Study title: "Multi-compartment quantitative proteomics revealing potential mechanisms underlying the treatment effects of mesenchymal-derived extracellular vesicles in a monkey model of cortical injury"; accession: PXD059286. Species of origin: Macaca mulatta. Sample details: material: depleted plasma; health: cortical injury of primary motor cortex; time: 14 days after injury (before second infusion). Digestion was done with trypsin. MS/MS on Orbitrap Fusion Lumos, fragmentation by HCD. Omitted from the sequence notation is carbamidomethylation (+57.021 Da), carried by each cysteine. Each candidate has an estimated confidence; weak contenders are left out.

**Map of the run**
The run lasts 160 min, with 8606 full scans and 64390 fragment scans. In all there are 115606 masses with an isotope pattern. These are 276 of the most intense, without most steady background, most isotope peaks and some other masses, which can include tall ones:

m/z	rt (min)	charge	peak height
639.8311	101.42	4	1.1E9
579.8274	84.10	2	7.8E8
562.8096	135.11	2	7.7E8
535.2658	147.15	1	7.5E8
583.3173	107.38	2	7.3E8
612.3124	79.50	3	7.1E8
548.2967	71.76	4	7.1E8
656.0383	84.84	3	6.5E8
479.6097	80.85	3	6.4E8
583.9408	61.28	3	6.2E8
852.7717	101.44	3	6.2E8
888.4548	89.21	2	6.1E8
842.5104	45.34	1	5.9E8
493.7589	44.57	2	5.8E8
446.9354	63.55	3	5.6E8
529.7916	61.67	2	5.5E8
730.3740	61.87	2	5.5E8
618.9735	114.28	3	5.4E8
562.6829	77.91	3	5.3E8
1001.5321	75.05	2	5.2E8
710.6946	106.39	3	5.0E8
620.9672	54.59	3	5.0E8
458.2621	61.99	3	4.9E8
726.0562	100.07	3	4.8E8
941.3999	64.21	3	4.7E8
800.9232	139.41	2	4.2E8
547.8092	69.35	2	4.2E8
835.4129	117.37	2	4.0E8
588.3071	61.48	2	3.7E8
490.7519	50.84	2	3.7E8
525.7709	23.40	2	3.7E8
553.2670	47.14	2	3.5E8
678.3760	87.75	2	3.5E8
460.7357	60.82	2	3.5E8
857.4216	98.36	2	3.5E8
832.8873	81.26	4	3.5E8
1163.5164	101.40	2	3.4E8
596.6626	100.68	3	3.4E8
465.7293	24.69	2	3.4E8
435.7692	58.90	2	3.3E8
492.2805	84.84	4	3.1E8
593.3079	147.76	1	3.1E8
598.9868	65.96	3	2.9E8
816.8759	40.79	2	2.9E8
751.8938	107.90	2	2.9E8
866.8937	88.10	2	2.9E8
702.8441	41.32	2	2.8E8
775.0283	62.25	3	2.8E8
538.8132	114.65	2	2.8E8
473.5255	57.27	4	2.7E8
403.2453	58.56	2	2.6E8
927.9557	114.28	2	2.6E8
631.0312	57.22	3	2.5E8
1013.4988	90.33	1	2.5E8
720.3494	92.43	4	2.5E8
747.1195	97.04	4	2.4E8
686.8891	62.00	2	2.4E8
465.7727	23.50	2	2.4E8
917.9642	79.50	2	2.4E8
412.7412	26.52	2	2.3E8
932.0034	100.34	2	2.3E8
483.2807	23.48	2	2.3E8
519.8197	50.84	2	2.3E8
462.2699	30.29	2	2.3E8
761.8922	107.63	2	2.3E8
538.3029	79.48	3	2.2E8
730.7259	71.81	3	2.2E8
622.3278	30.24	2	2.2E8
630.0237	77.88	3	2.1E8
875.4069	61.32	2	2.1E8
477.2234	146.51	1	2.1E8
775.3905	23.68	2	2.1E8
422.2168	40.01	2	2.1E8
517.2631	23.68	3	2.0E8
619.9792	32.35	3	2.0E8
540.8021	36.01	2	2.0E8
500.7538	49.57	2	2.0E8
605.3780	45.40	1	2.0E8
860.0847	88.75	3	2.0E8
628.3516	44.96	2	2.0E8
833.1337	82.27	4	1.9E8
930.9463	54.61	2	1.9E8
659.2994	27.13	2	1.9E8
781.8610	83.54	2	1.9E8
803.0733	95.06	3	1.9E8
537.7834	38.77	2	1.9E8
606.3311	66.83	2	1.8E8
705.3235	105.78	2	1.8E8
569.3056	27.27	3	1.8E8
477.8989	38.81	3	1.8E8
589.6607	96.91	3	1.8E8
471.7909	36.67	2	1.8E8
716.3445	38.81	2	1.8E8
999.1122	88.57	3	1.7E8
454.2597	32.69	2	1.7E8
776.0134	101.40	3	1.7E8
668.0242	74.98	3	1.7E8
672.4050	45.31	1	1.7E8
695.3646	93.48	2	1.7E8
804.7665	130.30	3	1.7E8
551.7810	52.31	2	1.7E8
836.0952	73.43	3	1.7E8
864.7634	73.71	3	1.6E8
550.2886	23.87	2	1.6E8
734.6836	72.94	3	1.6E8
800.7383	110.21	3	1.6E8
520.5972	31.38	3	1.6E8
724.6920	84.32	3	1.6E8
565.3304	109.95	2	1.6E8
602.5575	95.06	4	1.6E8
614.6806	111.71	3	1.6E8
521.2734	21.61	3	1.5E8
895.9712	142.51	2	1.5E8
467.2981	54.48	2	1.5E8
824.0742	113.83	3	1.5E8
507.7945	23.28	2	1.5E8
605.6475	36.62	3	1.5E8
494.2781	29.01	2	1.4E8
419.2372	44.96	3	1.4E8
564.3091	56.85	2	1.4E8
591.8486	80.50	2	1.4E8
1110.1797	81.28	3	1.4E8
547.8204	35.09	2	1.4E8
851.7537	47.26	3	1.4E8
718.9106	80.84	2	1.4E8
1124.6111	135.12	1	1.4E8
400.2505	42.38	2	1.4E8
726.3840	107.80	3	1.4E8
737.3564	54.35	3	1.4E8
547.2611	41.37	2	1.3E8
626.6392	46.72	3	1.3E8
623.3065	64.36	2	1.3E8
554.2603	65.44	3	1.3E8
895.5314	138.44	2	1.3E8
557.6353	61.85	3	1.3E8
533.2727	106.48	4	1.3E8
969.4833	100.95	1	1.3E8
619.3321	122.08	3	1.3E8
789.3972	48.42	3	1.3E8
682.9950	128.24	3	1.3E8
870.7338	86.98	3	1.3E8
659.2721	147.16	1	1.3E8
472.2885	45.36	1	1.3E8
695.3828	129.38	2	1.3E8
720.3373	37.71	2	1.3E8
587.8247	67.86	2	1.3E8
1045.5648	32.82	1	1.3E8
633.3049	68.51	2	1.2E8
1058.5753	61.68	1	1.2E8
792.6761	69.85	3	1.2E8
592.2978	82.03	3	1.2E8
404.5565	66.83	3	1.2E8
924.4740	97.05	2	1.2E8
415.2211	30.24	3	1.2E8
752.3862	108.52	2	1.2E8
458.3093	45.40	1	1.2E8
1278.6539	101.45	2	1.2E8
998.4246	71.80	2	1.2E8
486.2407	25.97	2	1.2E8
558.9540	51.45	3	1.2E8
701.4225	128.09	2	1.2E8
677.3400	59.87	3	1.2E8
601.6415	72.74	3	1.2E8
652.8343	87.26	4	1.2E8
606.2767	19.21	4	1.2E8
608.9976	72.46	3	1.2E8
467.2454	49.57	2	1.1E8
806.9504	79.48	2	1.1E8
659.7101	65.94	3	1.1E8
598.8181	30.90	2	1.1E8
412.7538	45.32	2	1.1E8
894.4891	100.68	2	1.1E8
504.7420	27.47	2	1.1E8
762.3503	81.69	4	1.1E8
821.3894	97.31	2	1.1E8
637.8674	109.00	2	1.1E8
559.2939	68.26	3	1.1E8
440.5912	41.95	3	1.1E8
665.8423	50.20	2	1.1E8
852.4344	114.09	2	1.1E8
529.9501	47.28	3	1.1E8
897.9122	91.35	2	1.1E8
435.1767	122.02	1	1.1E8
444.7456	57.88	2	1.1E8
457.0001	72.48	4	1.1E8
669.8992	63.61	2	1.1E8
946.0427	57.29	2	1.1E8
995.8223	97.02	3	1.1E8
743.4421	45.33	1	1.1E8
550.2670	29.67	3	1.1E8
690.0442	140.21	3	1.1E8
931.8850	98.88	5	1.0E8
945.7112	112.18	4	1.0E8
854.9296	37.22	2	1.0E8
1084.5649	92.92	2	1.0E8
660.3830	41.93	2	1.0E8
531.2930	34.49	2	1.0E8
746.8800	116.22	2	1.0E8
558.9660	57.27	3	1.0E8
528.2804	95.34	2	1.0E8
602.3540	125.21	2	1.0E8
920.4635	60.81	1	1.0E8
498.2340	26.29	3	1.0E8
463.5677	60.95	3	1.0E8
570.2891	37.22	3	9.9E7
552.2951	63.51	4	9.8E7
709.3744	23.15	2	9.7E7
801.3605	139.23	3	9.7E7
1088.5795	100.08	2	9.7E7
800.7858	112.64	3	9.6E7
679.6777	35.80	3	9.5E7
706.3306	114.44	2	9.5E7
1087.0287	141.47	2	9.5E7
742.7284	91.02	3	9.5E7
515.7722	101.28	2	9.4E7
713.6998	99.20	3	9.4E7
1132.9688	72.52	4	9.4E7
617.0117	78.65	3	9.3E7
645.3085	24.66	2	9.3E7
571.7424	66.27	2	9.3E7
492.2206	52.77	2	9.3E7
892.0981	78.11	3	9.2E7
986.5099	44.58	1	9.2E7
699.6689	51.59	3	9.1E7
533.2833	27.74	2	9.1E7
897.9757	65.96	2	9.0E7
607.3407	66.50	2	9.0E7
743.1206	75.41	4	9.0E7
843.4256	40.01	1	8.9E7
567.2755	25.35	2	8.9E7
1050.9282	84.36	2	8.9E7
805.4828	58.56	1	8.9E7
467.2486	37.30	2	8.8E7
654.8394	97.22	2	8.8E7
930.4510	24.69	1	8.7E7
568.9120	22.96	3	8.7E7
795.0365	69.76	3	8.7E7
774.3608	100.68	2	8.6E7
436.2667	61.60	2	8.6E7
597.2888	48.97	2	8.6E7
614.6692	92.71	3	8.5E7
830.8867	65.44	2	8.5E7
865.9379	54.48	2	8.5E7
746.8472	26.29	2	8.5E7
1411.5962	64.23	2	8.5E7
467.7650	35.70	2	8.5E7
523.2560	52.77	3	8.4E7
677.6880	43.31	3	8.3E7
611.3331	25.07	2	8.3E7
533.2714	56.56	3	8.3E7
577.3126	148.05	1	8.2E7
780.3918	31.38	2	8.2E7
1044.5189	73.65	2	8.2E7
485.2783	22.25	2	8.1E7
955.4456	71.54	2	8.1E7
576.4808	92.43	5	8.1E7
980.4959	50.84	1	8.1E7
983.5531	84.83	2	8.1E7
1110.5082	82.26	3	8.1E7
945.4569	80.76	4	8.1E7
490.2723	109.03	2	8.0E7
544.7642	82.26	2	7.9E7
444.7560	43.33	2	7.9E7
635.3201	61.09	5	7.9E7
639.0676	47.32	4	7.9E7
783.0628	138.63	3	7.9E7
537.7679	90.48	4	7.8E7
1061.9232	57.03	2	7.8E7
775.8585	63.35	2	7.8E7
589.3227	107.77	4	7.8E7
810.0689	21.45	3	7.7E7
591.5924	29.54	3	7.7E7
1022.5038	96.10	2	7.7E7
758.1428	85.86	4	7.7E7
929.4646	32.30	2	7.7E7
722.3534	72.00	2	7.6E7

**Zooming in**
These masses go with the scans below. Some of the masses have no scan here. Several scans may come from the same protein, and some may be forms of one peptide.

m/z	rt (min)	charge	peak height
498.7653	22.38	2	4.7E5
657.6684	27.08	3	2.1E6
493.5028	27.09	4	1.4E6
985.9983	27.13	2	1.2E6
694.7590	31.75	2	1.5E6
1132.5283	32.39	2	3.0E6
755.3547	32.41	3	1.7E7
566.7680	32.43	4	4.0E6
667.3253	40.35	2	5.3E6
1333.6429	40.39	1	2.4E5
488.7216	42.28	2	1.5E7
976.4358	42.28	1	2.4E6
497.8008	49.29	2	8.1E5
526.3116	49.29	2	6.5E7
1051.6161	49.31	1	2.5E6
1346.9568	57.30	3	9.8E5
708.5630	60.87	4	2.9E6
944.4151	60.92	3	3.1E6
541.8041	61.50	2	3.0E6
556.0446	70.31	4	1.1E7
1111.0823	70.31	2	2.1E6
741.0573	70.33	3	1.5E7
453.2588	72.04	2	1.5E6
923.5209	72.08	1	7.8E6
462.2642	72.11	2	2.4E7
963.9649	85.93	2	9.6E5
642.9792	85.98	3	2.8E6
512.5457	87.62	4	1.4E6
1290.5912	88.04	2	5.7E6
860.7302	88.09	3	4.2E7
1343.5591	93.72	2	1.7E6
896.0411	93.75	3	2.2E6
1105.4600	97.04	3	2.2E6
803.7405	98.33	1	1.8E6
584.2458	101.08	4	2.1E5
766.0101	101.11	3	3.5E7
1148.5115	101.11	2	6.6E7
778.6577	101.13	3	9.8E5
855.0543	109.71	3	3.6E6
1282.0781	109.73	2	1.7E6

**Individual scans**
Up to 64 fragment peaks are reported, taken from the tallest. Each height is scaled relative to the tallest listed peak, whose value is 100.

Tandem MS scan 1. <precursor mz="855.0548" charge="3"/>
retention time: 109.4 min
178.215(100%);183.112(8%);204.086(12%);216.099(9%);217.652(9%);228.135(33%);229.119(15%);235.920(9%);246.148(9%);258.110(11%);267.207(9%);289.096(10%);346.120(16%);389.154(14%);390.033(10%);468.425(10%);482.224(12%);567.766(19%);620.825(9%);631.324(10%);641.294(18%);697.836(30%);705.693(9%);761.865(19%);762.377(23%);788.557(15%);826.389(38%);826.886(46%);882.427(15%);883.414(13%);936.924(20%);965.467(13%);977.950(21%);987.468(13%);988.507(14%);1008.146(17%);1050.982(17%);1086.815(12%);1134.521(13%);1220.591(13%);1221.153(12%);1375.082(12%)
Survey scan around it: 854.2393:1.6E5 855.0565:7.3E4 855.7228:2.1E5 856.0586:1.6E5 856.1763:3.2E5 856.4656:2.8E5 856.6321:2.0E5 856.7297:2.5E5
Assignment: (-17.03)-QRAACAQLHDFLQEYGTQGCQV (good)
Protein: Complement C4-B preproprotein (C4B, H9YW54)
Peaks accounted for: 246.148 is y2 | 641.294 is b6 | 882.427 is b8 | 1134.521 is b10 | 567.766 is b10(2+) | 697.836 is b12(2+) | 761.865 is b13(2+) | 826.389 is b14(2+) | 1050.982 is b18(2+) | 228.135 is y2-H2O | 229.119 is y2-NH3 | 389.154 is y3-NH3 | 977.950 is b17-H2O(2+) | 346.120 is int. QGC | 826.886 is b14(2+) isotope

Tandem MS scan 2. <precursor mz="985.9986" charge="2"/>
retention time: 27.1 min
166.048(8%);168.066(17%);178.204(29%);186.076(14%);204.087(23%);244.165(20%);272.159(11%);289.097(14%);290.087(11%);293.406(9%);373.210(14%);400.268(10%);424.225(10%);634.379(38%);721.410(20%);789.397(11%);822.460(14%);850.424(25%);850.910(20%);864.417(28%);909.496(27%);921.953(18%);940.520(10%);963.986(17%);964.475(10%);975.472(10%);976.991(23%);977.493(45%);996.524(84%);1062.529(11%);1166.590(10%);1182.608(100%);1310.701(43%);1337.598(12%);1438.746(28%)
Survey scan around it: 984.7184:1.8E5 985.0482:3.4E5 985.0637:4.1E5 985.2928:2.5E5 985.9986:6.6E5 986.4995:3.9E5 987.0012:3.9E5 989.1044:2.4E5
Assignment: TGITCQKWSSTSPHRPK (firm)
Protein: a variant or close relative of Plasminogen (PLG, P12545)
Peaks accounted for: 244.165 is y2 | 400.268 is y3 | 634.379 is y5 | 721.410 is y6 | 822.460 is y7 | 909.496 is y8 | 996.524 is y9 | 1182.608 is y10 | 1310.701 is y11 | 1438.746 is y12 | 850.424 is y14(2+) | 272.159 is b3 | 373.210 is b4 | 789.397 is b7 | 975.472 is b8 | 1337.598 is b12 | 864.417 is b15(2+) | 976.991 is precursor-H2O(2+) | 977.493 is precursor-NH3(2+) | 289.097 is int. CQ

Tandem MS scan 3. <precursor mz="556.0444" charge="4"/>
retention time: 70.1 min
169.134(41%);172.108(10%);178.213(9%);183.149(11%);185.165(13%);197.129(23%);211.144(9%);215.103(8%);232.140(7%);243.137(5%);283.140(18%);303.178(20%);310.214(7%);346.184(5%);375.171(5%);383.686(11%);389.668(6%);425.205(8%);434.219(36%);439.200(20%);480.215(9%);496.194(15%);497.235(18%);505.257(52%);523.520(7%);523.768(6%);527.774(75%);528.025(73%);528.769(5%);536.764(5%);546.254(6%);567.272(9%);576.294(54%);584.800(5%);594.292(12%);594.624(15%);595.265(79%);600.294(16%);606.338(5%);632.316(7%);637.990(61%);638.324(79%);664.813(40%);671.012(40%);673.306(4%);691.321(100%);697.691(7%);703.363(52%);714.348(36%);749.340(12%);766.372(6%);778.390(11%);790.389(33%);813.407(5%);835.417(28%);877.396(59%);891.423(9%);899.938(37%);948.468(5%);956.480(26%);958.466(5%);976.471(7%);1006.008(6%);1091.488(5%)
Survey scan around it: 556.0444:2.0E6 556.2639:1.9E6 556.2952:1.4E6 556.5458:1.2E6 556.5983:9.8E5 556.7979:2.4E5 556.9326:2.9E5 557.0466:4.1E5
Assignment: LPVIENKVCNRYEFLNGR (firm)
Protein: a variant or close relative of Plasminogen (PLG, P12545)
Peaks accounted for: 232.140 is y2 | 346.184 is y3 | 606.338 is y5 | 527.774 is y8(2+) | 584.800 is y9(2+) | 664.813 is y10(2+) | 714.348 is y11(2+) | 778.390 is y12(2+) | 835.417 is y13(2+) | 899.938 is y14(2+) | 600.294 is y14(3+) | 956.480 is y15(2+) | 637.990 is y15(3+) | 1006.008 is y16(2+) | 671.012 is y16(3+) | 703.363 is y17(3+) | 211.144 is b2 | 310.214 is b3 | 891.423 is y14-NH3(2+) | 183.149 is a2 | 638.324 is y15(3+) isotope
Probable co-eluting peptide: DWHGVPGQVDAAMAGR, 3+, precursor 556.26. Ions: 303.178 is y3 | 434.219 is y4 | 496.194 is b4 | 505.257 is y5 | 576.294 is y6 | 595.265 is b5 | 691.321 is y7 | 749.340 is b7 | 790.389 is y8 | 877.396 is b8 | 976.471 is b9 | 1091.488 is b10

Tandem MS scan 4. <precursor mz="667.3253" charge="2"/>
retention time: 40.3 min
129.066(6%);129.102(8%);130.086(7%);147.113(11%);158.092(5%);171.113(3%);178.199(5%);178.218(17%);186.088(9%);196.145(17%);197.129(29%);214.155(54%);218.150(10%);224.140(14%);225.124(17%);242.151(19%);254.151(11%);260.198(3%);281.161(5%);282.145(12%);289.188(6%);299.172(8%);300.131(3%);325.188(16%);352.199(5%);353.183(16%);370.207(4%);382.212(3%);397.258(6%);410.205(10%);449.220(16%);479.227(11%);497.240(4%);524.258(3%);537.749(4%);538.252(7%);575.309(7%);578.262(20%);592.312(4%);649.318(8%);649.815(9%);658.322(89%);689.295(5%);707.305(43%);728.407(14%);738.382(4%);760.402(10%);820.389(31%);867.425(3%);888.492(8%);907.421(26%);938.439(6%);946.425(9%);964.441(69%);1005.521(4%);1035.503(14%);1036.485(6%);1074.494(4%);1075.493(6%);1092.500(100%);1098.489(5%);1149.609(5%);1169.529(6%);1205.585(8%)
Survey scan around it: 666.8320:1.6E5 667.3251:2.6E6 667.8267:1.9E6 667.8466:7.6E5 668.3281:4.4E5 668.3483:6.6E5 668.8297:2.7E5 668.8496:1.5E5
Assignment: QLGAGSIEECAAK (firm)
Protein: Plasminogen (PLG, P12545)
Peaks accounted for: 147.113 is y1 | 218.150 is y2 | 289.188 is y3 | 449.220 is y4 | 578.262 is y5 | 707.305 is y6 | 820.389 is y7 | 907.421 is y8 | 964.441 is y9 | 1092.500 is y11 | 1205.585 is y12 | 242.151 is b2 | 299.172 is b3 | 370.207 is b4 | 129.102 is y1-H2O | 130.086 is y1-NH3 | 689.295 is y6-H2O | 946.425 is y9-H2O | 1074.494 is y11-H2O | 537.749 is y11-H2O(2+) | 224.140 is b2-H2O | 225.124 is b2-NH3 | 281.161 is b3-H2O | 282.145 is b3-NH3 | 352.199 is b4-H2O | 353.183 is b4-NH3 | 410.205 is b5-NH3 | 497.240 is b6-NH3 | 738.382 is b8-H2O | 867.425 is b9-H2O | 1098.489 is b11-H2O | 1169.529 is b12-H2O | 214.155 is a2 | 658.322 is precursor-H2O(2+) | 129.066 is int. GA | 171.113 is int. LG
Probable co-eluting peptide: NANFKFTDHLK, 2+, precursor 667.85. Ions: 186.088 is b2 | 260.198 is y2 | 300.131 is b3 | 397.258 is y3 | 760.402 is y6 | 888.492 is y7 | 938.439 is b8 | 1075.493 is b9 | 1149.609 is y9

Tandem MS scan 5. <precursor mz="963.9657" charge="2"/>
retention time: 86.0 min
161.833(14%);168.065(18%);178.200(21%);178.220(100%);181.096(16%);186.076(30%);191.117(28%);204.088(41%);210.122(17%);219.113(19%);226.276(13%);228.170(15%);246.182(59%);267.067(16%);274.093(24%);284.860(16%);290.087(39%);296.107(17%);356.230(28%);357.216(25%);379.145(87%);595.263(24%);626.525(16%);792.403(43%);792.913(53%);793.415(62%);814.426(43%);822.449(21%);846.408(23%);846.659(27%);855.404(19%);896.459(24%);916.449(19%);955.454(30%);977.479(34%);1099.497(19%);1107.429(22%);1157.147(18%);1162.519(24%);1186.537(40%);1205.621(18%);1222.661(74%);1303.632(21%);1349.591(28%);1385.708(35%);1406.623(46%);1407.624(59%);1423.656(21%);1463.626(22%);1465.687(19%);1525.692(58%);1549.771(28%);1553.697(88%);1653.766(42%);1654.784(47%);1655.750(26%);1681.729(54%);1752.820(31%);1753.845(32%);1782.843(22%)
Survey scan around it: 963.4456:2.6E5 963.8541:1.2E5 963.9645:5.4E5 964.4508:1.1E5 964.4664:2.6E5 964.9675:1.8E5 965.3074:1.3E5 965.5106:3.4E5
Assignment: FACYYPRVEYGFQVK (firm)
Protein: Complement C4-B preproprotein (C4B, H9YW54)
Peaks accounted for: 246.182 is y2 | 1222.661 is y10 | 219.113 is b2 | 379.145 is b3 | 1186.537 is b9 | 1349.591 is b10 | 1406.623 is b11 | 1553.697 is b12 | 228.170 is y2-H2O | 356.230 is y3-H2O | 357.216 is y3-NH3 | 1205.621 is y10-NH3 | 846.408 is y13-NH3(2+) | 191.117 is a2 | 1525.692 is a12 | 955.454 is precursor-NH3(2+) | 1407.624 is b11 isotope

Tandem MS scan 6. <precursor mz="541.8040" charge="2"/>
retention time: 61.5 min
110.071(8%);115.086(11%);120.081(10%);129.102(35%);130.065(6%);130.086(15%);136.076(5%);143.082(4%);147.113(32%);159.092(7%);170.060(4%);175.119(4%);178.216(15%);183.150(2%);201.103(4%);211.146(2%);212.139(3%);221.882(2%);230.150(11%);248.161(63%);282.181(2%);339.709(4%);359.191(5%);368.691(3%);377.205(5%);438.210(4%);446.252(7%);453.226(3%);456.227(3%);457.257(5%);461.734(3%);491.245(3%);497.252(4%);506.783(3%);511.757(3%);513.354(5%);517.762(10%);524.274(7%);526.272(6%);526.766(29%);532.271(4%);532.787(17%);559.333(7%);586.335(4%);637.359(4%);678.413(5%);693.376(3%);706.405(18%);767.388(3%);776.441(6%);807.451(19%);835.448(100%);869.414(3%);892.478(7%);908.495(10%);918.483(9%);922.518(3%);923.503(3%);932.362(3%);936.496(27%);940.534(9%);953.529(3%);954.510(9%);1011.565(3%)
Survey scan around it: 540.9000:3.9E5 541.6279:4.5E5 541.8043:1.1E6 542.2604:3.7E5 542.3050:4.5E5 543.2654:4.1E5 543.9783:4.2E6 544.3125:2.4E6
Assignment: AAFRLFETK (firm)
Protein: Complement C4-B preproprotein (C4B, H9YW54)
Peaks accounted for: 147.113 is y1 | 248.161 is y2 | 377.205 is y3 | 524.274 is y4 | 637.359 is y5 | 940.534 is y7 | 1011.565 is y8 | 143.082 is b2 | 446.252 is b4 | 559.333 is b5 | 706.405 is b6 | 835.448 is b7 | 936.496 is b8 | 129.102 is y1-H2O | 130.086 is y1-NH3 | 230.150 is y2-H2O | 359.191 is y3-H2O | 776.441 is y6-NH3 | 922.518 is y7-H2O | 923.503 is y7-NH3 | 918.483 is b8-H2O | 115.086 is a2 | 678.413 is a6 | 807.451 is a7 | 908.495 is a8 | 120.081 is immonium F

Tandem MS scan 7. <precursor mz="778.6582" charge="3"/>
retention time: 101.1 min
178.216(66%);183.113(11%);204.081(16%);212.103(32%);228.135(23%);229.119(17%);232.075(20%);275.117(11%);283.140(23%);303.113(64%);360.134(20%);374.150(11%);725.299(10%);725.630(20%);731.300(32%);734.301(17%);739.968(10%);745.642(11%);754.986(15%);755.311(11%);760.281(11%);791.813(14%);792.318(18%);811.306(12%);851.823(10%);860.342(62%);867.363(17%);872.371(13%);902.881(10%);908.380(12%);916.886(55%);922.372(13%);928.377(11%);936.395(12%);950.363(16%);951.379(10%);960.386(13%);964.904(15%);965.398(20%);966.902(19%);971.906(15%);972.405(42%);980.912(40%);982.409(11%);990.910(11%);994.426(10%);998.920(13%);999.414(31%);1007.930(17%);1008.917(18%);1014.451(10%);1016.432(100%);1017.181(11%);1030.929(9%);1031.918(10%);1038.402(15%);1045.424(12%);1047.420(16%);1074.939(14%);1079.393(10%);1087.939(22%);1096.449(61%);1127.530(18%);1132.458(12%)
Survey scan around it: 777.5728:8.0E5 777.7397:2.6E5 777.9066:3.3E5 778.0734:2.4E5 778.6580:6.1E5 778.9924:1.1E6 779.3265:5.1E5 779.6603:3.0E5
Assignment: AACAQLHDFLQEYGTQGCQV + a calcium ion in place of two protons (+37.947 Da) (site open) (good)
Protein: Complement C4-B preproprotein (C4B, H9YW54)
Peaks accounted for: 1079.393 is y9 | 860.342 is y14(2+) | 916.886 is y15(2+) | 980.912 is y16(2+) | 1016.432 is y17(2+) | 1096.449 is y18(2+) | 731.300 is y18(3+) | 754.986 is y19(3+) | 303.113 is b3 | 374.150 is b4 | 1014.451 is b9 | 1127.530 is b10 | 872.371 is b15(2+) | 936.395 is b16(2+) | 964.904 is b17(2+) | 228.135 is y2-H2O | 229.119 is y2-NH3 | 851.823 is y14-NH3(2+) | 908.380 is y15-NH3(2+) | 971.906 is y16-H2O(2+) | 972.405 is y16-NH3(2+) | 1007.930 is y17-NH3(2+) | 1087.939 is y18-NH3(2+) | 275.117 is a3 | 204.081 is int. AC-CO | 232.075 is int. AC | 360.134 is int. CAQ | 965.398 is b17(2+) isotope

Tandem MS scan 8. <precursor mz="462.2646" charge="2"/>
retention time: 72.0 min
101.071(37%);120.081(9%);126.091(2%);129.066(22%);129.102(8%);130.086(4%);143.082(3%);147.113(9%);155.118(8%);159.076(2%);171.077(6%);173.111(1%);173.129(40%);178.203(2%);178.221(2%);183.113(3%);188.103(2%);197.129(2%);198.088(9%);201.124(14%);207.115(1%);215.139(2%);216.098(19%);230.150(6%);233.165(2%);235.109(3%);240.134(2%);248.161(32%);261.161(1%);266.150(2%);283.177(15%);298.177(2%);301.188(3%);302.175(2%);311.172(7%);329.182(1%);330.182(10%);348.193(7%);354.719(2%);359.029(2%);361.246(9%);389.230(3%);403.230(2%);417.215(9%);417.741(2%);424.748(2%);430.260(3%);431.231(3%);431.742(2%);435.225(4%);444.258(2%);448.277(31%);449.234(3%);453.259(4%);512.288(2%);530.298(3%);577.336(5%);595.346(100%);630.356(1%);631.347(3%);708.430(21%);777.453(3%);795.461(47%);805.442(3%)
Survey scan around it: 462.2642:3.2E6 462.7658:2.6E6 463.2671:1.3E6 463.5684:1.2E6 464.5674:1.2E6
Assignment: GASLFSITK (firm)
Protein: Plasminogen (PLG, P12545)
Peaks accounted for: 147.113 is y1 | 248.161 is y2 | 361.246 is y3 | 448.277 is y4 | 595.346 is y5 | 298.177 is y5(2+) | 708.430 is y6 | 354.719 is y6(2+) | 795.461 is y7 | 129.066 is b2 | 216.098 is b3 | 329.182 is b4 | 129.102 is y1-H2O | 130.086 is y1-NH3 | 230.150 is y2-H2O | 577.336 is y5-H2O | 777.453 is y7-H2O | 389.230 is y7-H2O(2+) | 424.748 is y8-H2O(2+) | 198.088 is b3-H2O | 311.172 is b4-H2O | 101.071 is a2 | 188.103 is a3 | 301.188 is a4 | 453.259 is precursor-H2O(2+) | 159.076 is int. AS | 173.129 is int. SL-CO | 183.113 is int. SL-H2O | 197.129 is int. IT-H2O | 201.124 is int. SL | 207.115 is int. FS-CO | 215.139 is int. IT | 233.165 is int. LF-CO | 235.109 is int. FS | 261.161 is int. LF | 330.182 is int. SLF-H2O | 348.193 is int. SLF | 435.225 is int. SLFS | 120.081 is immonium F

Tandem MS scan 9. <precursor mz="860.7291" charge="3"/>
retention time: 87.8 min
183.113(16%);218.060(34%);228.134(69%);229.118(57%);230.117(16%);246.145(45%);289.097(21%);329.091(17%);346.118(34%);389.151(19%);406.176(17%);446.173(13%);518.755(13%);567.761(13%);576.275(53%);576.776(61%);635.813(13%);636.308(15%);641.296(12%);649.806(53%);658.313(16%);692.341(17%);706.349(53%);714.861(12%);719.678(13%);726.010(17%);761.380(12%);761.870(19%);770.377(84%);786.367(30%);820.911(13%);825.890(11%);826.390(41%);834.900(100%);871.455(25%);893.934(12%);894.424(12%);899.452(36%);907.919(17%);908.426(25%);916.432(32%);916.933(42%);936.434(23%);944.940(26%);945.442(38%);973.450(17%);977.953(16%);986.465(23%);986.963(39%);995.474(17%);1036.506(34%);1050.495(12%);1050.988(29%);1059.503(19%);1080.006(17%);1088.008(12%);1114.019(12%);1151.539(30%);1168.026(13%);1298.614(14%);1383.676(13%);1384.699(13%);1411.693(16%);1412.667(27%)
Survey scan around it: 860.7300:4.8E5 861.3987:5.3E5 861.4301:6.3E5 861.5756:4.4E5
Relative to scan 1, the neutral mass is about 17.02 Da heavier. The peaks in common include that scan's y2. Shifted by that mass, divided by the ion's charge: that scan's b6 to 658.313, b8 to 899.452, b10 to 1151.539, b10(2+) to 576.275, b12(2+) to 706.349.
Assignment: QRAACAQLHDFLQEYGTQGCQV (firm)
Protein: Complement C4-B preproprotein (C4B, H9YW54)
Peaks accounted for: 246.145 is y2 | 406.176 is y3 | 658.313 is b6 | 786.367 is b7 | 899.452 is b8 | 1036.506 is b9 | 518.755 is b9(2+) | 1151.539 is b10 | 576.275 is b10(2+) | 1298.614 is b11 | 649.806 is b11(2+) | 1411.693 is b12 | 706.349 is b12(2+) | 770.377 is b13(2+) | 834.900 is b14(2+) | 916.432 is b15(2+) | 944.940 is b16(2+) | 995.474 is b17(2+) | 1059.503 is b18(2+) | 1088.008 is b19(2+) | 1168.026 is b20(2+) | 228.134 is y2-H2O | 229.118 is y2-NH3 | 389.151 is y3-NH3 | 446.173 is y4-NH3 | 567.761 is b10-NH3(2+) | 641.296 is b11-NH3(2+) | 761.380 is b13-H2O(2+) | 761.870 is b13-NH3(2+) | 825.890 is b14-H2O(2+) | 826.390 is b14-NH3(2+) | 907.919 is b15-NH3(2+) | 936.434 is b16-NH3(2+) | 986.465 is b17-H2O(2+) | 986.963 is b17-NH3(2+) | 1050.495 is b18-H2O(2+) | 1050.988 is b18-NH3(2+) | 871.455 is a8 | 218.060 is int. GC | 289.097 is int. CQ | 346.118 is int. QGC | 576.776 is b10(2+) isotope | 908.426 is b15-NH3(2+) isotope | 916.933 is b15(2+) isotope | 945.442 is b16(2+) isotope

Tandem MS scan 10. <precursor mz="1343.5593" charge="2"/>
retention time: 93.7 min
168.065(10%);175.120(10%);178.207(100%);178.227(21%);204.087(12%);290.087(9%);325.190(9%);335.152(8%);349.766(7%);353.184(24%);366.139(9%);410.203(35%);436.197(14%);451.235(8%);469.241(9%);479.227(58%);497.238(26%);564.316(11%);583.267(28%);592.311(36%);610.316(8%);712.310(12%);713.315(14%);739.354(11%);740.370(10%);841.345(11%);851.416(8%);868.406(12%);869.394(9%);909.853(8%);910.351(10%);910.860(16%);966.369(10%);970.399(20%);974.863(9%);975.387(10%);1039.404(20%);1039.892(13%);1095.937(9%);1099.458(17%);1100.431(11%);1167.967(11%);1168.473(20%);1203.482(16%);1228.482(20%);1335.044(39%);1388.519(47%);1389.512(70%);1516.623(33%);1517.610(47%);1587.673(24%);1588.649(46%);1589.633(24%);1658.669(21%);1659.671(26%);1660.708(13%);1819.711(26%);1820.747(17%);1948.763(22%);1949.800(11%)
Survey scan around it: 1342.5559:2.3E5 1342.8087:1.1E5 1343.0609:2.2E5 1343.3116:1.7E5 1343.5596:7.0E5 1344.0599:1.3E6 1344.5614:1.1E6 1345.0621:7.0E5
Assignment: (-17.03)-QLGAGSIEECAAKCEEEEEFTCR (firm)
Protein: Plasminogen (PLG, P12545)
Peaks accounted for: 175.120 is y1 | 335.152 is y2 | 436.197 is y3 | 583.267 is y4 | 712.310 is y5 | 841.345 is y6 | 970.399 is y7 | 1228.482 is y9 | 1388.519 is y10 | 1516.623 is y11 | 1658.669 is y13 | 909.853 is y14(2+) | 353.184 is b4 | 410.203 is b5 | 497.238 is b6 | 610.316 is b7 | 739.354 is b8 | 868.406 is b9 | 1099.458 is b11 | 1587.673 is b15 | 479.227 is b6-H2O | 592.311 is b7-H2O | 1167.967 is b21-NH3(2+) | 325.190 is a4 | 469.241 is a6 | 1335.044 is precursor-NH3(2+) | 910.351 is y14(2+) isotope | 910.860 is y14(2+) 2nd isotope | 1168.473 is b21-NH3(2+) isotope | 1389.512 is y10 isotope | 1659.671 is y13 isotope

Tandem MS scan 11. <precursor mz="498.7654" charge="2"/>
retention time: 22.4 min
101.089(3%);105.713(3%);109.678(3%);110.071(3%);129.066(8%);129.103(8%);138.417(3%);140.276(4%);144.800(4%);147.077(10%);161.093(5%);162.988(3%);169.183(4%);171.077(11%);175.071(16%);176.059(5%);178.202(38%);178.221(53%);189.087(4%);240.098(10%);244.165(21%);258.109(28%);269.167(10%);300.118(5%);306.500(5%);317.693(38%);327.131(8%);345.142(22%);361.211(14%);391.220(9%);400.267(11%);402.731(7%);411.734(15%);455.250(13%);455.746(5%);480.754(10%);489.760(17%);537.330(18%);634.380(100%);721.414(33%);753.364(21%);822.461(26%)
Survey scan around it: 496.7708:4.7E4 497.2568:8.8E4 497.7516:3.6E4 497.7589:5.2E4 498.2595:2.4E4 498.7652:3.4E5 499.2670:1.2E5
Relative to scan 2, the neutral mass is about 974.47 Da lighter. Shared peaks include that scan's y2, y3, y5, y6 and y7.
Assignment: SSTSPHRPK (firm)
Protein: a variant or close relative of Plasminogen (PLG, P12545)
Peaks accounted for: 244.165 is y2 | 400.267 is y3 | 537.330 is y4 | 269.167 is y4(2+) | 634.380 is y5 | 317.693 is y5(2+) | 721.414 is y6 | 361.211 is y6(2+) | 822.461 is y7 | 411.734 is y7(2+) | 455.250 is y8(2+) | 175.071 is b2 | 753.364 is b7 | 129.103 is y1-H2O | 402.731 is y7-H2O(2+) | 258.109 is b3-H2O | 345.142 is b4-H2O | 147.077 is a2 | 489.760 is precursor-H2O(2+) | 161.093 is int. ST-CO | 171.077 is int. ST-H2O | 189.087 is int. ST | 391.220 is int. PHR | 110.071 is immonium H

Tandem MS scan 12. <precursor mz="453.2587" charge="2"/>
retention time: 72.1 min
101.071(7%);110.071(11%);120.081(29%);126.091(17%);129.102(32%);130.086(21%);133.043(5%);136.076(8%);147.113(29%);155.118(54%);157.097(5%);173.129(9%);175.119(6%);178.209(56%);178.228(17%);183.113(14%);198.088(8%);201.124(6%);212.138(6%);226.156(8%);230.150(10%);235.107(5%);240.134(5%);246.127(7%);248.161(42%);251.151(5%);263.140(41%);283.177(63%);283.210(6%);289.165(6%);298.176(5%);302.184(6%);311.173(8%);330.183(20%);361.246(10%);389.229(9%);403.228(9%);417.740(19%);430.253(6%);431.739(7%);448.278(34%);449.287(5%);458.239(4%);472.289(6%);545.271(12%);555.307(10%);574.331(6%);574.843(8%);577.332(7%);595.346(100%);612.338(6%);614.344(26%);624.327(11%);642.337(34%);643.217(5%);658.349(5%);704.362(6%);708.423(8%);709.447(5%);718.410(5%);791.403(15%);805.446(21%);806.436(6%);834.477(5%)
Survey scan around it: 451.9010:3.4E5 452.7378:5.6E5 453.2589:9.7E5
Against scan 8, this peptide measures about 18.01 Da lighter. Recurring here: scan 8's y1, y2, y3, y4, y5, y5(2+) and y6. Moved by the same mass: that scan's b3 to 198.088, b4 to 311.173.
Assignment: GAS(-18.01)LFSITK (good)
Protein: Plasminogen (PLG, P12545)
Peaks accounted for: 147.113 is y1 | 248.161 is y2 | 361.246 is y3 | 448.278 is y4 | 595.346 is y5 | 298.176 is y5(2+) | 708.423 is y6 | 389.229 is y7(2+) | 198.088 is b3 | 311.173 is b4 | 458.239 is b5 | 545.271 is b6 | 658.349 is b7 | 129.102 is y1-H2O | 130.086 is y1-NH3 | 230.150 is y2-H2O | 577.332 is y5-H2O | 101.071 is a2 | 283.177 is a4 | 330.183 is int. S(-18.01)LF | 120.081 is immonium F

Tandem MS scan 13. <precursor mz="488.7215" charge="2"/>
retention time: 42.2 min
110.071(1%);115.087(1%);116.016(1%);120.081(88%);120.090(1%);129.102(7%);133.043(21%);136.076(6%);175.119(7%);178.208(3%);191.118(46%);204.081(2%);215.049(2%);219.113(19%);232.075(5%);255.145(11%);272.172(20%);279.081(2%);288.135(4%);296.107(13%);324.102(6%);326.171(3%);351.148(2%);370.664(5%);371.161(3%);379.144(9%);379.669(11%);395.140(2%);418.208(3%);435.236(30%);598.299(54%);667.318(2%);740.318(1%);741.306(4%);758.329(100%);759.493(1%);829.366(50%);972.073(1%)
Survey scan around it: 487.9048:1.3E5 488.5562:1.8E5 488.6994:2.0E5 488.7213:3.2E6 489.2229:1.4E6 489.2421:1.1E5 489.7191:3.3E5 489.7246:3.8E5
Against scan 5, the neutral mass is about 950.49 Da lighter. Shared peaks include that scan's b2 and b3. Moved by the same mass: scan 5's y10 to 272.172 (y2 here).
Assignment: FACYYPR (firm)
Protein: Complement C4-B preproprotein (C4B, H9YW54)
Peaks accounted for: 175.119 is y1 | 272.172 is y2 | 435.236 is y3 | 598.299 is y4 | 758.329 is y5 | 379.669 is y5(2+) | 829.366 is y6 | 219.113 is b2 | 379.144 is b3 | 255.145 is y2-NH3 | 418.208 is y3-NH3 | 741.306 is y5-NH3 | 191.118 is a2 | 351.148 is a3 | 204.081 is int. AC-CO | 232.075 is int. AC | 296.107 is int. CY-CO | 324.102 is int. CY | 395.140 is int. ACY | 120.081 is immonium F | 133.043 is immonium C(cam) | 136.076 is immonium Y

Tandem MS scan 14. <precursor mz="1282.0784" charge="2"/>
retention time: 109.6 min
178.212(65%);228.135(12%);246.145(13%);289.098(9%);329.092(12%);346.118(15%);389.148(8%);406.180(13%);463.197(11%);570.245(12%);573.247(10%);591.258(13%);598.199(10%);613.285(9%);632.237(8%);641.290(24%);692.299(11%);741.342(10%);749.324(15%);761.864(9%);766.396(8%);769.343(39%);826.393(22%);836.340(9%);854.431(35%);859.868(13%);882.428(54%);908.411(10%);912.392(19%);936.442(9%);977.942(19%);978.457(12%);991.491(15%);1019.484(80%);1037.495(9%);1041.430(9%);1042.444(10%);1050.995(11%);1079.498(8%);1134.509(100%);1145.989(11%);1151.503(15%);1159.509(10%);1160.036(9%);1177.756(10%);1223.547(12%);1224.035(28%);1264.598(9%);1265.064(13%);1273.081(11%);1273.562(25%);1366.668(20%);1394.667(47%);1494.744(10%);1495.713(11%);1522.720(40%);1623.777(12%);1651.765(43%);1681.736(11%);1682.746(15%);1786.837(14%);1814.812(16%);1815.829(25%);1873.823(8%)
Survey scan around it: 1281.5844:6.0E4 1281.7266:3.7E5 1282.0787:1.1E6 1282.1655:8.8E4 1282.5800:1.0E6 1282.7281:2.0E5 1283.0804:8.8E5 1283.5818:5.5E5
Same neutral mass as scan 1, at another charge and at about the same time. The peaks in common include scan 1's b6, b8, b10, b13(2+), b14(2+), b18(2+) and y2.
Assignment: (-17.03)-QRAACAQLHDFLQEYGTQGCQV (firm)
Protein: Complement C4-B preproprotein (C4B, H9YW54)
Peaks accounted for: 246.145 is y2 | 406.180 is y3 | 463.197 is y4 | 591.258 is y5 | 692.299 is y6 | 749.324 is y7 | 912.392 is y8 | 1041.430 is y9 | 1681.736 is y14 | 570.245 is b5 | 641.290 is b6 | 769.343 is b7 | 882.428 is b8 | 1019.484 is b9 | 1134.509 is b10 | 1394.667 is b12 | 1522.720 is b13 | 761.864 is b13(2+) | 1651.765 is b14 | 826.393 is b14(2+) | 1814.812 is b15 | 936.442 is b16(2+) | 1050.995 is b18(2+) | 1079.498 is b19(2+) | 1159.509 is b20(2+) | 1223.547 is b21(2+) | 228.135 is y2-H2O | 389.148 is y3-NH3 | 977.942 is b17-H2O(2+) | 978.457 is b17-NH3(2+) | 613.285 is a6 | 854.431 is a8 | 991.491 is a9 | 1366.668 is a12 | 1623.777 is a14 | 1786.837 is a15 | 1273.081 is precursor-H2O(2+) | 1273.562 is precursor-NH3(2+) | 289.098 is int. CQ | 346.118 is int. QGC | 1682.746 is y14 isotope | 1815.829 is b15 isotope

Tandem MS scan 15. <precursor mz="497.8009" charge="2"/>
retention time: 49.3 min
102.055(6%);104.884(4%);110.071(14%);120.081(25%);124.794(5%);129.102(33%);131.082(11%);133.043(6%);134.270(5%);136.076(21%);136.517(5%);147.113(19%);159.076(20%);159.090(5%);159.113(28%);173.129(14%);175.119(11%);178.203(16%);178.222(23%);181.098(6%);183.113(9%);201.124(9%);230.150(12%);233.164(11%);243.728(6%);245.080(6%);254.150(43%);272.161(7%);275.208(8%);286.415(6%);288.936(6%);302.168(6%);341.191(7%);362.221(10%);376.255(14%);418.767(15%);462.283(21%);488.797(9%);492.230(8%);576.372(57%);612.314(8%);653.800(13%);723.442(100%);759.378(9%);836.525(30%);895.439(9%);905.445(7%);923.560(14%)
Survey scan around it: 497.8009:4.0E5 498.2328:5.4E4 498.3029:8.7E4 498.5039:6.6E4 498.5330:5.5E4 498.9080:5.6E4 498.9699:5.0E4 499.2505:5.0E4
Assignment: ASLFSITKK (firm)
Protein: Plasminogen (PLG, P12545)
Peaks accounted for: 147.113 is y1 | 275.208 is y2 | 376.255 is y3 | 576.372 is y5 | 723.442 is y6 | 362.221 is y6(2+) | 836.525 is y7 | 418.767 is y7(2+) | 923.560 is y8 | 462.283 is y8(2+) | 159.076 is b2 | 272.161 is b3 | 129.102 is y1-H2O | 254.150 is b3-H2O | 131.082 is a2 | 488.797 is precursor-H2O(2+) | 173.129 is int. SL-CO | 183.113 is int. SL-H2O | 201.124 is int. SL | 230.150 is int. TK | 120.081 is immonium F

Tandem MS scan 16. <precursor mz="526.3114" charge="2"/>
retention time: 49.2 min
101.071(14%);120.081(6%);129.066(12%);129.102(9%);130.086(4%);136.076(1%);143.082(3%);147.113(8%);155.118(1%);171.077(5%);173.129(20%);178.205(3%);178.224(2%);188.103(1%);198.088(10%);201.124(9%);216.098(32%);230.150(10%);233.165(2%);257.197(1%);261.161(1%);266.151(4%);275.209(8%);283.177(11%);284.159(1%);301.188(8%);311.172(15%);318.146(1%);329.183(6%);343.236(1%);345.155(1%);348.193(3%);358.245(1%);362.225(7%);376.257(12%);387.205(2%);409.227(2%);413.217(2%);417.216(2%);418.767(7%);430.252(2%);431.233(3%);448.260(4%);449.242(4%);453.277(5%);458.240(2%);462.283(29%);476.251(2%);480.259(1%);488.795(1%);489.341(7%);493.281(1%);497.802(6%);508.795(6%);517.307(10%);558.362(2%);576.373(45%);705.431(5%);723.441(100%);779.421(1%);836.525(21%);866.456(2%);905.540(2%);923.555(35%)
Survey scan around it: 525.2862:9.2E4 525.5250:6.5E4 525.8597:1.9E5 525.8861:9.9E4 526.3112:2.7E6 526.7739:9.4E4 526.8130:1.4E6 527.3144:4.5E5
Against scan 15, the neutral mass is about 57.02 Da heavier. The two peak together, so the shorter may have broken off the longer in the ion source. Shared peaks include scan 15's y3, y5, y6, y6(2+), y7, y7(2+), y8 and y8(2+). Shifted by that mass: scan 15's b2 to 216.098 (b3 here), b3 to 329.183 (b4 here).
Assignment: GASLFSITKK (firm)
Protein: Plasminogen (PLG, P12545)
Peaks accounted for: 147.113 is y1 | 275.209 is y2 | 376.257 is y3 | 489.341 is y4 | 576.373 is y5 | 723.441 is y6 | 362.225 is y6(2+) | 836.525 is y7 | 418.767 is y7(2+) | 923.555 is y8 | 462.283 is y8(2+) | 497.802 is y9(2+) | 129.066 is b2 | 216.098 is b3 | 329.183 is b4 | 476.251 is b5 | 129.102 is y1-H2O | 130.086 is y1-NH3 | 257.197 is y2-H2O | 358.245 is y3-H2O | 558.362 is y5-H2O | 705.431 is y6-H2O | 905.540 is y8-H2O | 453.277 is y8-H2O(2+) | 488.795 is y9-H2O(2+) | 198.088 is b3-H2O | 311.172 is b4-H2O | 458.240 is b5-H2O | 101.071 is a2 | 188.103 is a3 | 301.188 is a4 | 448.260 is a5 | 517.307 is precursor-H2O(2+) | 173.129 is int. SL-CO | 201.124 is int. SL | 230.150 is int. TK | 233.165 is int. LF-CO | 261.161 is int. LF | 343.236 is int. ITK | 348.193 is int. SLF | 449.242 is int. FSIT | 120.081 is immonium F

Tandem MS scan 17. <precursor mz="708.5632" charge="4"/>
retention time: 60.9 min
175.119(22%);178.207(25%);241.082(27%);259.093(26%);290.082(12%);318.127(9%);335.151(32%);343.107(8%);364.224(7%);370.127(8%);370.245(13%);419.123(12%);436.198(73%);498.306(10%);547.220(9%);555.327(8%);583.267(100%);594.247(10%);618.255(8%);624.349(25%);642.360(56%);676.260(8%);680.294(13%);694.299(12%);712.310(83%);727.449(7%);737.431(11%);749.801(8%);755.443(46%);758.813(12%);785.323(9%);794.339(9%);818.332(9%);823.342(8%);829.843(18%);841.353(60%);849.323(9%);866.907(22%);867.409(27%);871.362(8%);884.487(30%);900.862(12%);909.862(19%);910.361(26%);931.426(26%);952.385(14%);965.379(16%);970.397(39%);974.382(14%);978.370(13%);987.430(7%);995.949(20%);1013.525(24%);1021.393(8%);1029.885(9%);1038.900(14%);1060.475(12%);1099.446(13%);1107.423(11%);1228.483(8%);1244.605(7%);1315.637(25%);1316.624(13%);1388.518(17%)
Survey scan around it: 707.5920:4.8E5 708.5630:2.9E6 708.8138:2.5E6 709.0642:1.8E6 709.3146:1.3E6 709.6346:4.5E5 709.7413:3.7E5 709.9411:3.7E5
Compared with scan 10, this peptide measures about 145.12 Da heavier. The peaks in common include that scan's y3, y4, y5, y6, y7, y9, y10 and y14(2+). Moved by the same mass: scan 10's b4 to 498.306 (b5 here), b5 to 555.327 (b6 here), b6 to 642.360 (b7 here), b7 to 755.443 (b8 here), b8 to 884.487 (b9 here).
Assignment: KQLGAGSIEECAAKCEEEEEFTCR (firm)
Protein: Plasminogen (PLG, P12545)
Peaks accounted for: 175.119 is y1 | 335.151 is y2 | 436.198 is y3 | 583.267 is y4 | 712.310 is y5 | 841.353 is y6 | 970.397 is y7 | 1099.446 is y8 | 1228.483 is y9 | 1388.518 is y10 | 758.813 is y11(2+) | 829.843 is y13(2+) | 909.862 is y14(2+) | 974.382 is y15(2+) | 1038.900 is y16(2+) | 370.245 is b3 | 498.306 is b5 | 555.327 is b6 | 642.360 is b7 | 755.443 is b8 | 884.487 is b9 | 1013.525 is b10 | 1244.605 is b12 | 1315.637 is b13 | 866.907 is b16(2+) | 931.426 is b17(2+) | 995.949 is b18(2+) | 1060.475 is b19(2+) | 318.127 is y2-NH3 | 694.299 is y5-H2O | 823.342 is y6-H2O | 952.385 is y7-H2O | 749.801 is y11-H2O(2+) | 785.323 is y12-H2O(2+) | 900.862 is y14-H2O(2+) | 965.379 is y15-H2O(2+) | 624.349 is b7-H2O | 737.431 is b8-H2O | 987.430 is b18-NH3(2+) | 727.449 is a8 | 241.082 is int. EE-H2O | 259.093 is int. EE | 290.082 is int. EC | 419.123 is int. EEC | 547.220 is int. KCEE | 867.409 is b16(2+) isotope | 910.361 is y14(2+) isotope

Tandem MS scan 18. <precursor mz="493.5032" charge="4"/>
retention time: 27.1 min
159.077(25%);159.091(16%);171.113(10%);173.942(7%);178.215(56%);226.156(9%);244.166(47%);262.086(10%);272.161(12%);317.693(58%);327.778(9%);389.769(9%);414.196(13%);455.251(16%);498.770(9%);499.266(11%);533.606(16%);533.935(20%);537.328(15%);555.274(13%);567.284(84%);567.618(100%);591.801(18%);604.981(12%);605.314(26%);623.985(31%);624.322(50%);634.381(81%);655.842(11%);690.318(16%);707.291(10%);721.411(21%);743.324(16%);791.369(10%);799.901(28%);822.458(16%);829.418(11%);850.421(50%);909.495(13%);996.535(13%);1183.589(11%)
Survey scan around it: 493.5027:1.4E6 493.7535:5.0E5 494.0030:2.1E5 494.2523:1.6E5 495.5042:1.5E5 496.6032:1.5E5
The same neutral mass as scan 2, at another charge and at about the same time. Shared peaks include scan 2's b3, y2, y5, y6, y7, y8, y9 and y14(2+).
Assignment: TGITCQKWSSTSPHRPK (firm)
Protein: a variant or close relative of Plasminogen (PLG, P12545)
Peaks accounted for: 244.166 is y2 | 537.328 is y4 | 634.381 is y5 | 317.693 is y5(2+) | 721.411 is y6 | 822.458 is y7 | 909.495 is y8 | 455.251 is y8(2+) | 996.535 is y9 | 498.770 is y9(2+) | 591.801 is y10(2+) | 799.901 is y13(2+) | 533.606 is y13(3+) | 850.421 is y14(2+) | 567.284 is y14(3+) | 604.981 is y15(3+) | 623.985 is y16(3+) | 159.077 is b2 | 272.161 is b3 | 226.156 is y2-H2O | 171.113 is int. GI | 262.086 is int. TC | 159.091 is immonium W | 567.618 is y14(3+) isotope | 605.314 is y15(3+) isotope | 624.322 is y16(3+) isotope

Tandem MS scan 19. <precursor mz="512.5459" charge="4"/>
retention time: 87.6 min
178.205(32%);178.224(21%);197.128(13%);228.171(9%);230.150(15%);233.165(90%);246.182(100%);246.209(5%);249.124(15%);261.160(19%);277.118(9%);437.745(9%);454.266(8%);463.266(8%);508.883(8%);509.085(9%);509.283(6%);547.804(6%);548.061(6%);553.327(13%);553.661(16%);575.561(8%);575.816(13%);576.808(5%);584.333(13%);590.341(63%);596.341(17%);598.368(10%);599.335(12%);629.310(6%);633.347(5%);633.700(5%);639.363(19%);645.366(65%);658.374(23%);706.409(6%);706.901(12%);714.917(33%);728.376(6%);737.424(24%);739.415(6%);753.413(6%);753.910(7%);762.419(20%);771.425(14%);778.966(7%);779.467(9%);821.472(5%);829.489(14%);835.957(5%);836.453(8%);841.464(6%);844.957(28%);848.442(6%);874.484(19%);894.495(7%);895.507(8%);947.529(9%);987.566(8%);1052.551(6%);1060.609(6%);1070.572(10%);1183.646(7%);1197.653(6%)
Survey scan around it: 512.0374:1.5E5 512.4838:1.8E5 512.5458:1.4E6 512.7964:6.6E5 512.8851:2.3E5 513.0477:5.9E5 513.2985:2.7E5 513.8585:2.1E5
Assignment: LFETKITQVLHFTKDVK (firm)
Protein: Complement C4-B preproprotein (C4B, H9YW54)
Peaks accounted for: 246.182 is y2 | 737.424 is y6 | 874.484 is y7 | 437.745 is y7(2+) | 987.566 is y8 | 658.374 is y11(2+) | 714.917 is y12(2+) | 778.966 is y13(2+) | 829.489 is y14(2+) | 553.327 is y14(3+) | 596.341 is y15(3+) | 645.366 is y16(3+) | 261.160 is b2 | 1060.609 is b9 | 228.171 is y2-H2O | 1197.653 is y10-NH3 | 599.335 is y10-NH3(2+) | 706.409 is y12-NH3(2+) | 771.425 is b13-NH3(2+) | 233.165 is a2 | 230.150 is int. TK | 249.124 is int. FT | 277.118 is int. FE | 553.661 is y14(3+) isotope | 779.467 is y13(2+) isotope

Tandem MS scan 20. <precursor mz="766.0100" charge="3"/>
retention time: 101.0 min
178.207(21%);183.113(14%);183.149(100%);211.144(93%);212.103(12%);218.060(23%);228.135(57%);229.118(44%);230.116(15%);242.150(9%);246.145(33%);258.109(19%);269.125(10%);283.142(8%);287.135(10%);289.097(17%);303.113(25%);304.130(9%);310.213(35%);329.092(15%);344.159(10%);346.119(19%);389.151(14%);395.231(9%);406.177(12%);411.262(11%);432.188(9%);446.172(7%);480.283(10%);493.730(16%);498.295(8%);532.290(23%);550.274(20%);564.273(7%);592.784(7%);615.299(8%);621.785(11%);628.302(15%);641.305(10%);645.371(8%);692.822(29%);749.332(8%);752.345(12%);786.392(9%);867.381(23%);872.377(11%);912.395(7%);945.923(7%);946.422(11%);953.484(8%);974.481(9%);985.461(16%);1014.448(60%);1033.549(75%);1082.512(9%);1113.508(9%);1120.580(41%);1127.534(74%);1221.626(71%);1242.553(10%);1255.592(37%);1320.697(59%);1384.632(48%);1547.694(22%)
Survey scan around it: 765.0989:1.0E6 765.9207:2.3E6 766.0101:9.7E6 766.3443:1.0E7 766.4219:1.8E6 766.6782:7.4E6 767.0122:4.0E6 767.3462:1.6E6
Relative to scan 7, this peptide measures about 37.94 Da lighter. Recurring here: that scan's b3, b9 and b10. Shifted by that mass, divided by the ion's charge: that scan's b17(2+) to 945.923.
Assignment: AACAQLHDFLQEYGTQGCQV (firm)
Protein: Complement C4-B preproprotein (C4B, H9YW54)
Peaks accounted for: 246.145 is y2 | 406.177 is y3 | 749.332 is y7 | 912.395 is y8 | 303.113 is b3 | 615.299 is b6 | 752.345 is b7 | 867.381 is b8 | 1014.448 is b9 | 1127.534 is b10 | 564.273 is b10(2+) | 1255.592 is b11 | 628.302 is b11(2+) | 1384.632 is b12 | 692.822 is b12(2+) | 1547.694 is b13 | 945.923 is b17(2+) | 228.135 is y2-H2O | 229.118 is y2-NH3 | 389.151 is y3-NH3 | 446.172 is y4-NH3 | 269.125 is int. GTQ-H2O | 287.135 is int. GTQ | 344.159 is int. GTQG | 346.119 is int. QGC | 946.422 is b17(2+) isotope

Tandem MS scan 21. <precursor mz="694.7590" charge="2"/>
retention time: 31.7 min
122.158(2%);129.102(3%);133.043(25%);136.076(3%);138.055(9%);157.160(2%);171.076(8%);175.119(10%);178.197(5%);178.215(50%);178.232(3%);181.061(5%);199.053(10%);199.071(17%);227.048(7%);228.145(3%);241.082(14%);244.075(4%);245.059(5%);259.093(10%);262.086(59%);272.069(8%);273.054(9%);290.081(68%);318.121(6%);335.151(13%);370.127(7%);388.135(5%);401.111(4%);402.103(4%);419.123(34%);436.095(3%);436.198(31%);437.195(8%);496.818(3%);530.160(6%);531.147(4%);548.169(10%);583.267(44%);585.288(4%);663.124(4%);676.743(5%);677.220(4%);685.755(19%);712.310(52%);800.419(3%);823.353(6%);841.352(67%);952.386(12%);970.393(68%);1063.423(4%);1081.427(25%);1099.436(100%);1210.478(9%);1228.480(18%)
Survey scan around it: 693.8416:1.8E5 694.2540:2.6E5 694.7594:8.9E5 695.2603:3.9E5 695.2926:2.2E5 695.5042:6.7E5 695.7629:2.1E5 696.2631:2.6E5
Against scan 17, this peptide measures about 1442.72 Da lighter. Recurring here: that scan's y2, y3, y4, y5, y6, y7, y8 and y9.
Assignment: CEEEEEFTCR (firm)
Protein: Plasminogen (PLG, P12545)
Peaks accounted for: 175.119 is y1 | 335.151 is y2 | 436.198 is y3 | 583.267 is y4 | 712.310 is y5 | 841.352 is y6 | 970.393 is y7 | 1099.436 is y8 | 1228.480 is y9 | 290.081 is b2 | 419.123 is b3 | 548.169 is b4 | 318.121 is y2-NH3 | 952.386 is y7-H2O | 1081.427 is y8-H2O | 1210.478 is y9-H2O | 272.069 is b2-H2O | 401.111 is b3-H2O | 530.160 is b4-H2O | 133.043 is a1 | 262.086 is a2 | 685.755 is precursor-H2O(2+) | 241.082 is int. EE-H2O | 259.093 is int. EE | 370.127 is int. EEE-H2O | 388.135 is int. EEE

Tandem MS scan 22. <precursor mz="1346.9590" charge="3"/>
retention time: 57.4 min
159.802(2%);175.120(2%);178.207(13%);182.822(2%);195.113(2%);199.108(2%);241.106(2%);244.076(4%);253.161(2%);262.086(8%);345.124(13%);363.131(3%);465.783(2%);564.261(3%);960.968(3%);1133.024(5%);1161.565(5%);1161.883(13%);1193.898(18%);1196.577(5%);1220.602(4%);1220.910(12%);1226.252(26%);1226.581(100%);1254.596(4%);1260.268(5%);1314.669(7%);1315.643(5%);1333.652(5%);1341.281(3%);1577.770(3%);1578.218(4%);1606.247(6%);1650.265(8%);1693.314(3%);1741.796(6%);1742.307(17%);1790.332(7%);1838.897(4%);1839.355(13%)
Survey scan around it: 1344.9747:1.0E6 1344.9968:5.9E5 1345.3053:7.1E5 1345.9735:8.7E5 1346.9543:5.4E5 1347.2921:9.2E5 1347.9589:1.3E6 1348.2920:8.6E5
Assignment: CTTPPPSSGPTYQCLKGTGENYRGDVAVTVSGHTCQR (good)
Protein: a variant or close relative of Plasminogen (PLG, P12545)
Peaks accounted for: 175.120 is y1 | 564.261 is y4 | 1314.669 is y12 | 1196.577 is y22(2+) | 1577.770 is y28(2+) | 1606.247 is y29(2+) | 1693.314 is y31(2+) | 1741.796 is y32(2+) | 1790.332 is y33(2+) | 1838.897 is y34(2+) | 1226.252 is y34(3+) | 262.086 is b2 | 363.131 is b3 | 244.076 is b2-H2O | 345.124 is b3-H2O | 1341.281 is precursor-NH3(3+) | 1226.581 is y34(3+) isotope | 1742.307 is y32(2+) isotope

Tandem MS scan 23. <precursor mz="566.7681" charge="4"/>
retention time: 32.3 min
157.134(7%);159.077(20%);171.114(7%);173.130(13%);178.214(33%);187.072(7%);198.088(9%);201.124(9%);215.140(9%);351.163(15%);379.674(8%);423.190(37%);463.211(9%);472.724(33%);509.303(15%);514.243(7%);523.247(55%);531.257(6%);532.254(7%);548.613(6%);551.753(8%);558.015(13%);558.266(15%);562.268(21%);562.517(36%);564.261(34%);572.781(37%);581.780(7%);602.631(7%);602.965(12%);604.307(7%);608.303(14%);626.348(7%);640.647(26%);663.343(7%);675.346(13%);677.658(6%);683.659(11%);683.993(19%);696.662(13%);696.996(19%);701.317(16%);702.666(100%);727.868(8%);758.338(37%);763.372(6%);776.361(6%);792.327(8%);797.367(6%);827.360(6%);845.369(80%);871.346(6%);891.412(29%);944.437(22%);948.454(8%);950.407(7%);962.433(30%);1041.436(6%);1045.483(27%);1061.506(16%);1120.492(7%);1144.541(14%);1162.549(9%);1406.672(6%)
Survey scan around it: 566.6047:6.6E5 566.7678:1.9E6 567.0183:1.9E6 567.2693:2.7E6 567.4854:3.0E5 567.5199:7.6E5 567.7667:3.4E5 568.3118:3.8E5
Assignment: GTGENYRGDVAVTVSGHTCQR (firm)
Protein: a variant or close relative of Plasminogen (PLG, P12545)
Peaks accounted for: 463.211 is y3 | 564.261 is y4 | 701.317 is y5 | 351.163 is y5(2+) | 758.338 is y6 | 379.674 is y6(2+) | 845.369 is y7 | 423.190 is y7(2+) | 944.437 is y8 | 472.724 is y8(2+) | 1045.483 is y9 | 523.247 is y9(2+) | 1144.541 is y10 | 572.781 is y10(2+) | 608.303 is y11(2+) | 602.631 is y16(3+) | 640.647 is y17(3+) | 683.659 is y18(3+) | 702.666 is y19(3+) | 159.077 is b2 | 950.407 is b9 | 1120.492 is b11 | 827.360 is y7-H2O | 514.243 is y9-H2O(2+) | 198.088 is b3-H2O | 551.753 is b11-H2O(2+) | 562.268 is precursor-H2O(4+) | 562.517 is precursor-NH3(4+) | 171.114 is int. VA | 173.130 is int. VT-CO | 187.072 is int. GE | 201.124 is int. VT | 602.965 is y16(3+) isotope | 683.993 is y18(3+) isotope

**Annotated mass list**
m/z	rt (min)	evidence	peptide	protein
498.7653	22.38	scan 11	SSTSPHRPK	a variant or close relative of PLG
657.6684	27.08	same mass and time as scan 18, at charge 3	TGITCQKWSSTSPHRPK	a variant or close relative of PLG
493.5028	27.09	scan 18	TGITCQKWSSTSPHRPK	a variant or close relative of PLG
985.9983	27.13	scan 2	TGITCQKWSSTSPHRPK	a variant or close relative of PLG
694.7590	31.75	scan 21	CEEEEEFTCR	PLG
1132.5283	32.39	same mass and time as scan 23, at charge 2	GTGENYRGDVAVTVSGHTCQR	a variant or close relative of PLG
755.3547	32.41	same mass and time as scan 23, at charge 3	GTGENYRGDVAVTVSGHTCQR	a variant or close relative of PLG
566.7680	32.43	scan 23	GTGENYRGDVAVTVSGHTCQR	a variant or close relative of PLG
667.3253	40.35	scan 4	QLGAGSIEECAAK	PLG
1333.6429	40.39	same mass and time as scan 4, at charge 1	QLGAGSIEECAAK	PLG
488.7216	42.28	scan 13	FACYYPR	C4B
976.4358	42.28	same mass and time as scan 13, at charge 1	FACYYPR	C4B
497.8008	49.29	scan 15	ASLFSITKK	PLG
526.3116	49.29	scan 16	GASLFSITKK	PLG
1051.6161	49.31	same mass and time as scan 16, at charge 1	GASLFSITKK	PLG
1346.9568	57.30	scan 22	CTTPPPSSGPTYQCLKGTGENYRGDVAVTVSGHTCQR	a variant or close relative of PLG
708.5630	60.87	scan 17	KQLGAGSIEECAAKCEEEEEFTCR	PLG
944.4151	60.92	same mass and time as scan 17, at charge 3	KQLGAGSIEECAAKCEEEEEFTCR	PLG
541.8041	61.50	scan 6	AAFRLFETK	C4B
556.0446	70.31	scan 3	LPVIENKVCNRYEFLNGR	a variant or close relative of PLG
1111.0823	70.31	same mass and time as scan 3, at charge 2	LPVIENKVCNRYEFLNGR	a variant or close relative of PLG
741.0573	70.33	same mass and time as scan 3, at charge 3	LPVIENKVCNRYEFLNGR	a variant or close relative of PLG
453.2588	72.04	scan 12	GAS(-18.01)LFSITK	PLG
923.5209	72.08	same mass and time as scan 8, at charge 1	GASLFSITK	PLG
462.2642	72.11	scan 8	GASLFSITK	PLG
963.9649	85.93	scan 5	FACYYPRVEYGFQVK	C4B
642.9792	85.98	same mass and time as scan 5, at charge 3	FACYYPRVEYGFQVK	C4B
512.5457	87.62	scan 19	LFETKITQVLHFTKDVK	C4B
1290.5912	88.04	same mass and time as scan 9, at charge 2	QRAACAQLHDFLQEYGTQGCQV	C4B
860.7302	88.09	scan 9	QRAACAQLHDFLQEYGTQGCQV	C4B
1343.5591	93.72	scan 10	(-17.03)-QLGAGSIEECAAKCEEEEEFTCR	PLG
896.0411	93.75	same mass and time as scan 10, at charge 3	(-17.03)-QLGAGSIEECAAKCEEEEEFTCR	PLG
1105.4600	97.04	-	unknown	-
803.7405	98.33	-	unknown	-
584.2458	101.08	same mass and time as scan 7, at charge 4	AACAQLHDFLQEYGTQGCQV, carrying a calcium ion in place of two protons (+37.947 Da) at an undetermined site	C4B
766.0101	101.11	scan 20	AACAQLHDFLQEYGTQGCQV	C4B
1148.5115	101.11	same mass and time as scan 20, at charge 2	AACAQLHDFLQEYGTQGCQV	C4B
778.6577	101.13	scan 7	AACAQLHDFLQEYGTQGCQV with a calcium ion in place of two protons (+37.947 Da); the site is not settled	C4B
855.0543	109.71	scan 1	(-17.03)-QRAACAQLHDFLQEYGTQGCQV	C4B
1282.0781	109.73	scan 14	(-17.03)-QRAACAQLHDFLQEYGTQGCQV	C4B

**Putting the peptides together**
- Scans 1, 5, 6, 7, 9, 13, 14, 19 and 20: 6 peptides of Complement C4-B preproprotein (C4B, H9YW54). These scans cover residues 1616-1630, 1638-1658 and 1723-1744 of its 1744 residues.
- Scans 2, 3, 4, 8, 10, 11, 12, 15, 16, 17, 18, 21, 22 and 23: 12 peptides of Plasminogen (PLG, P12545) or of its close relatives.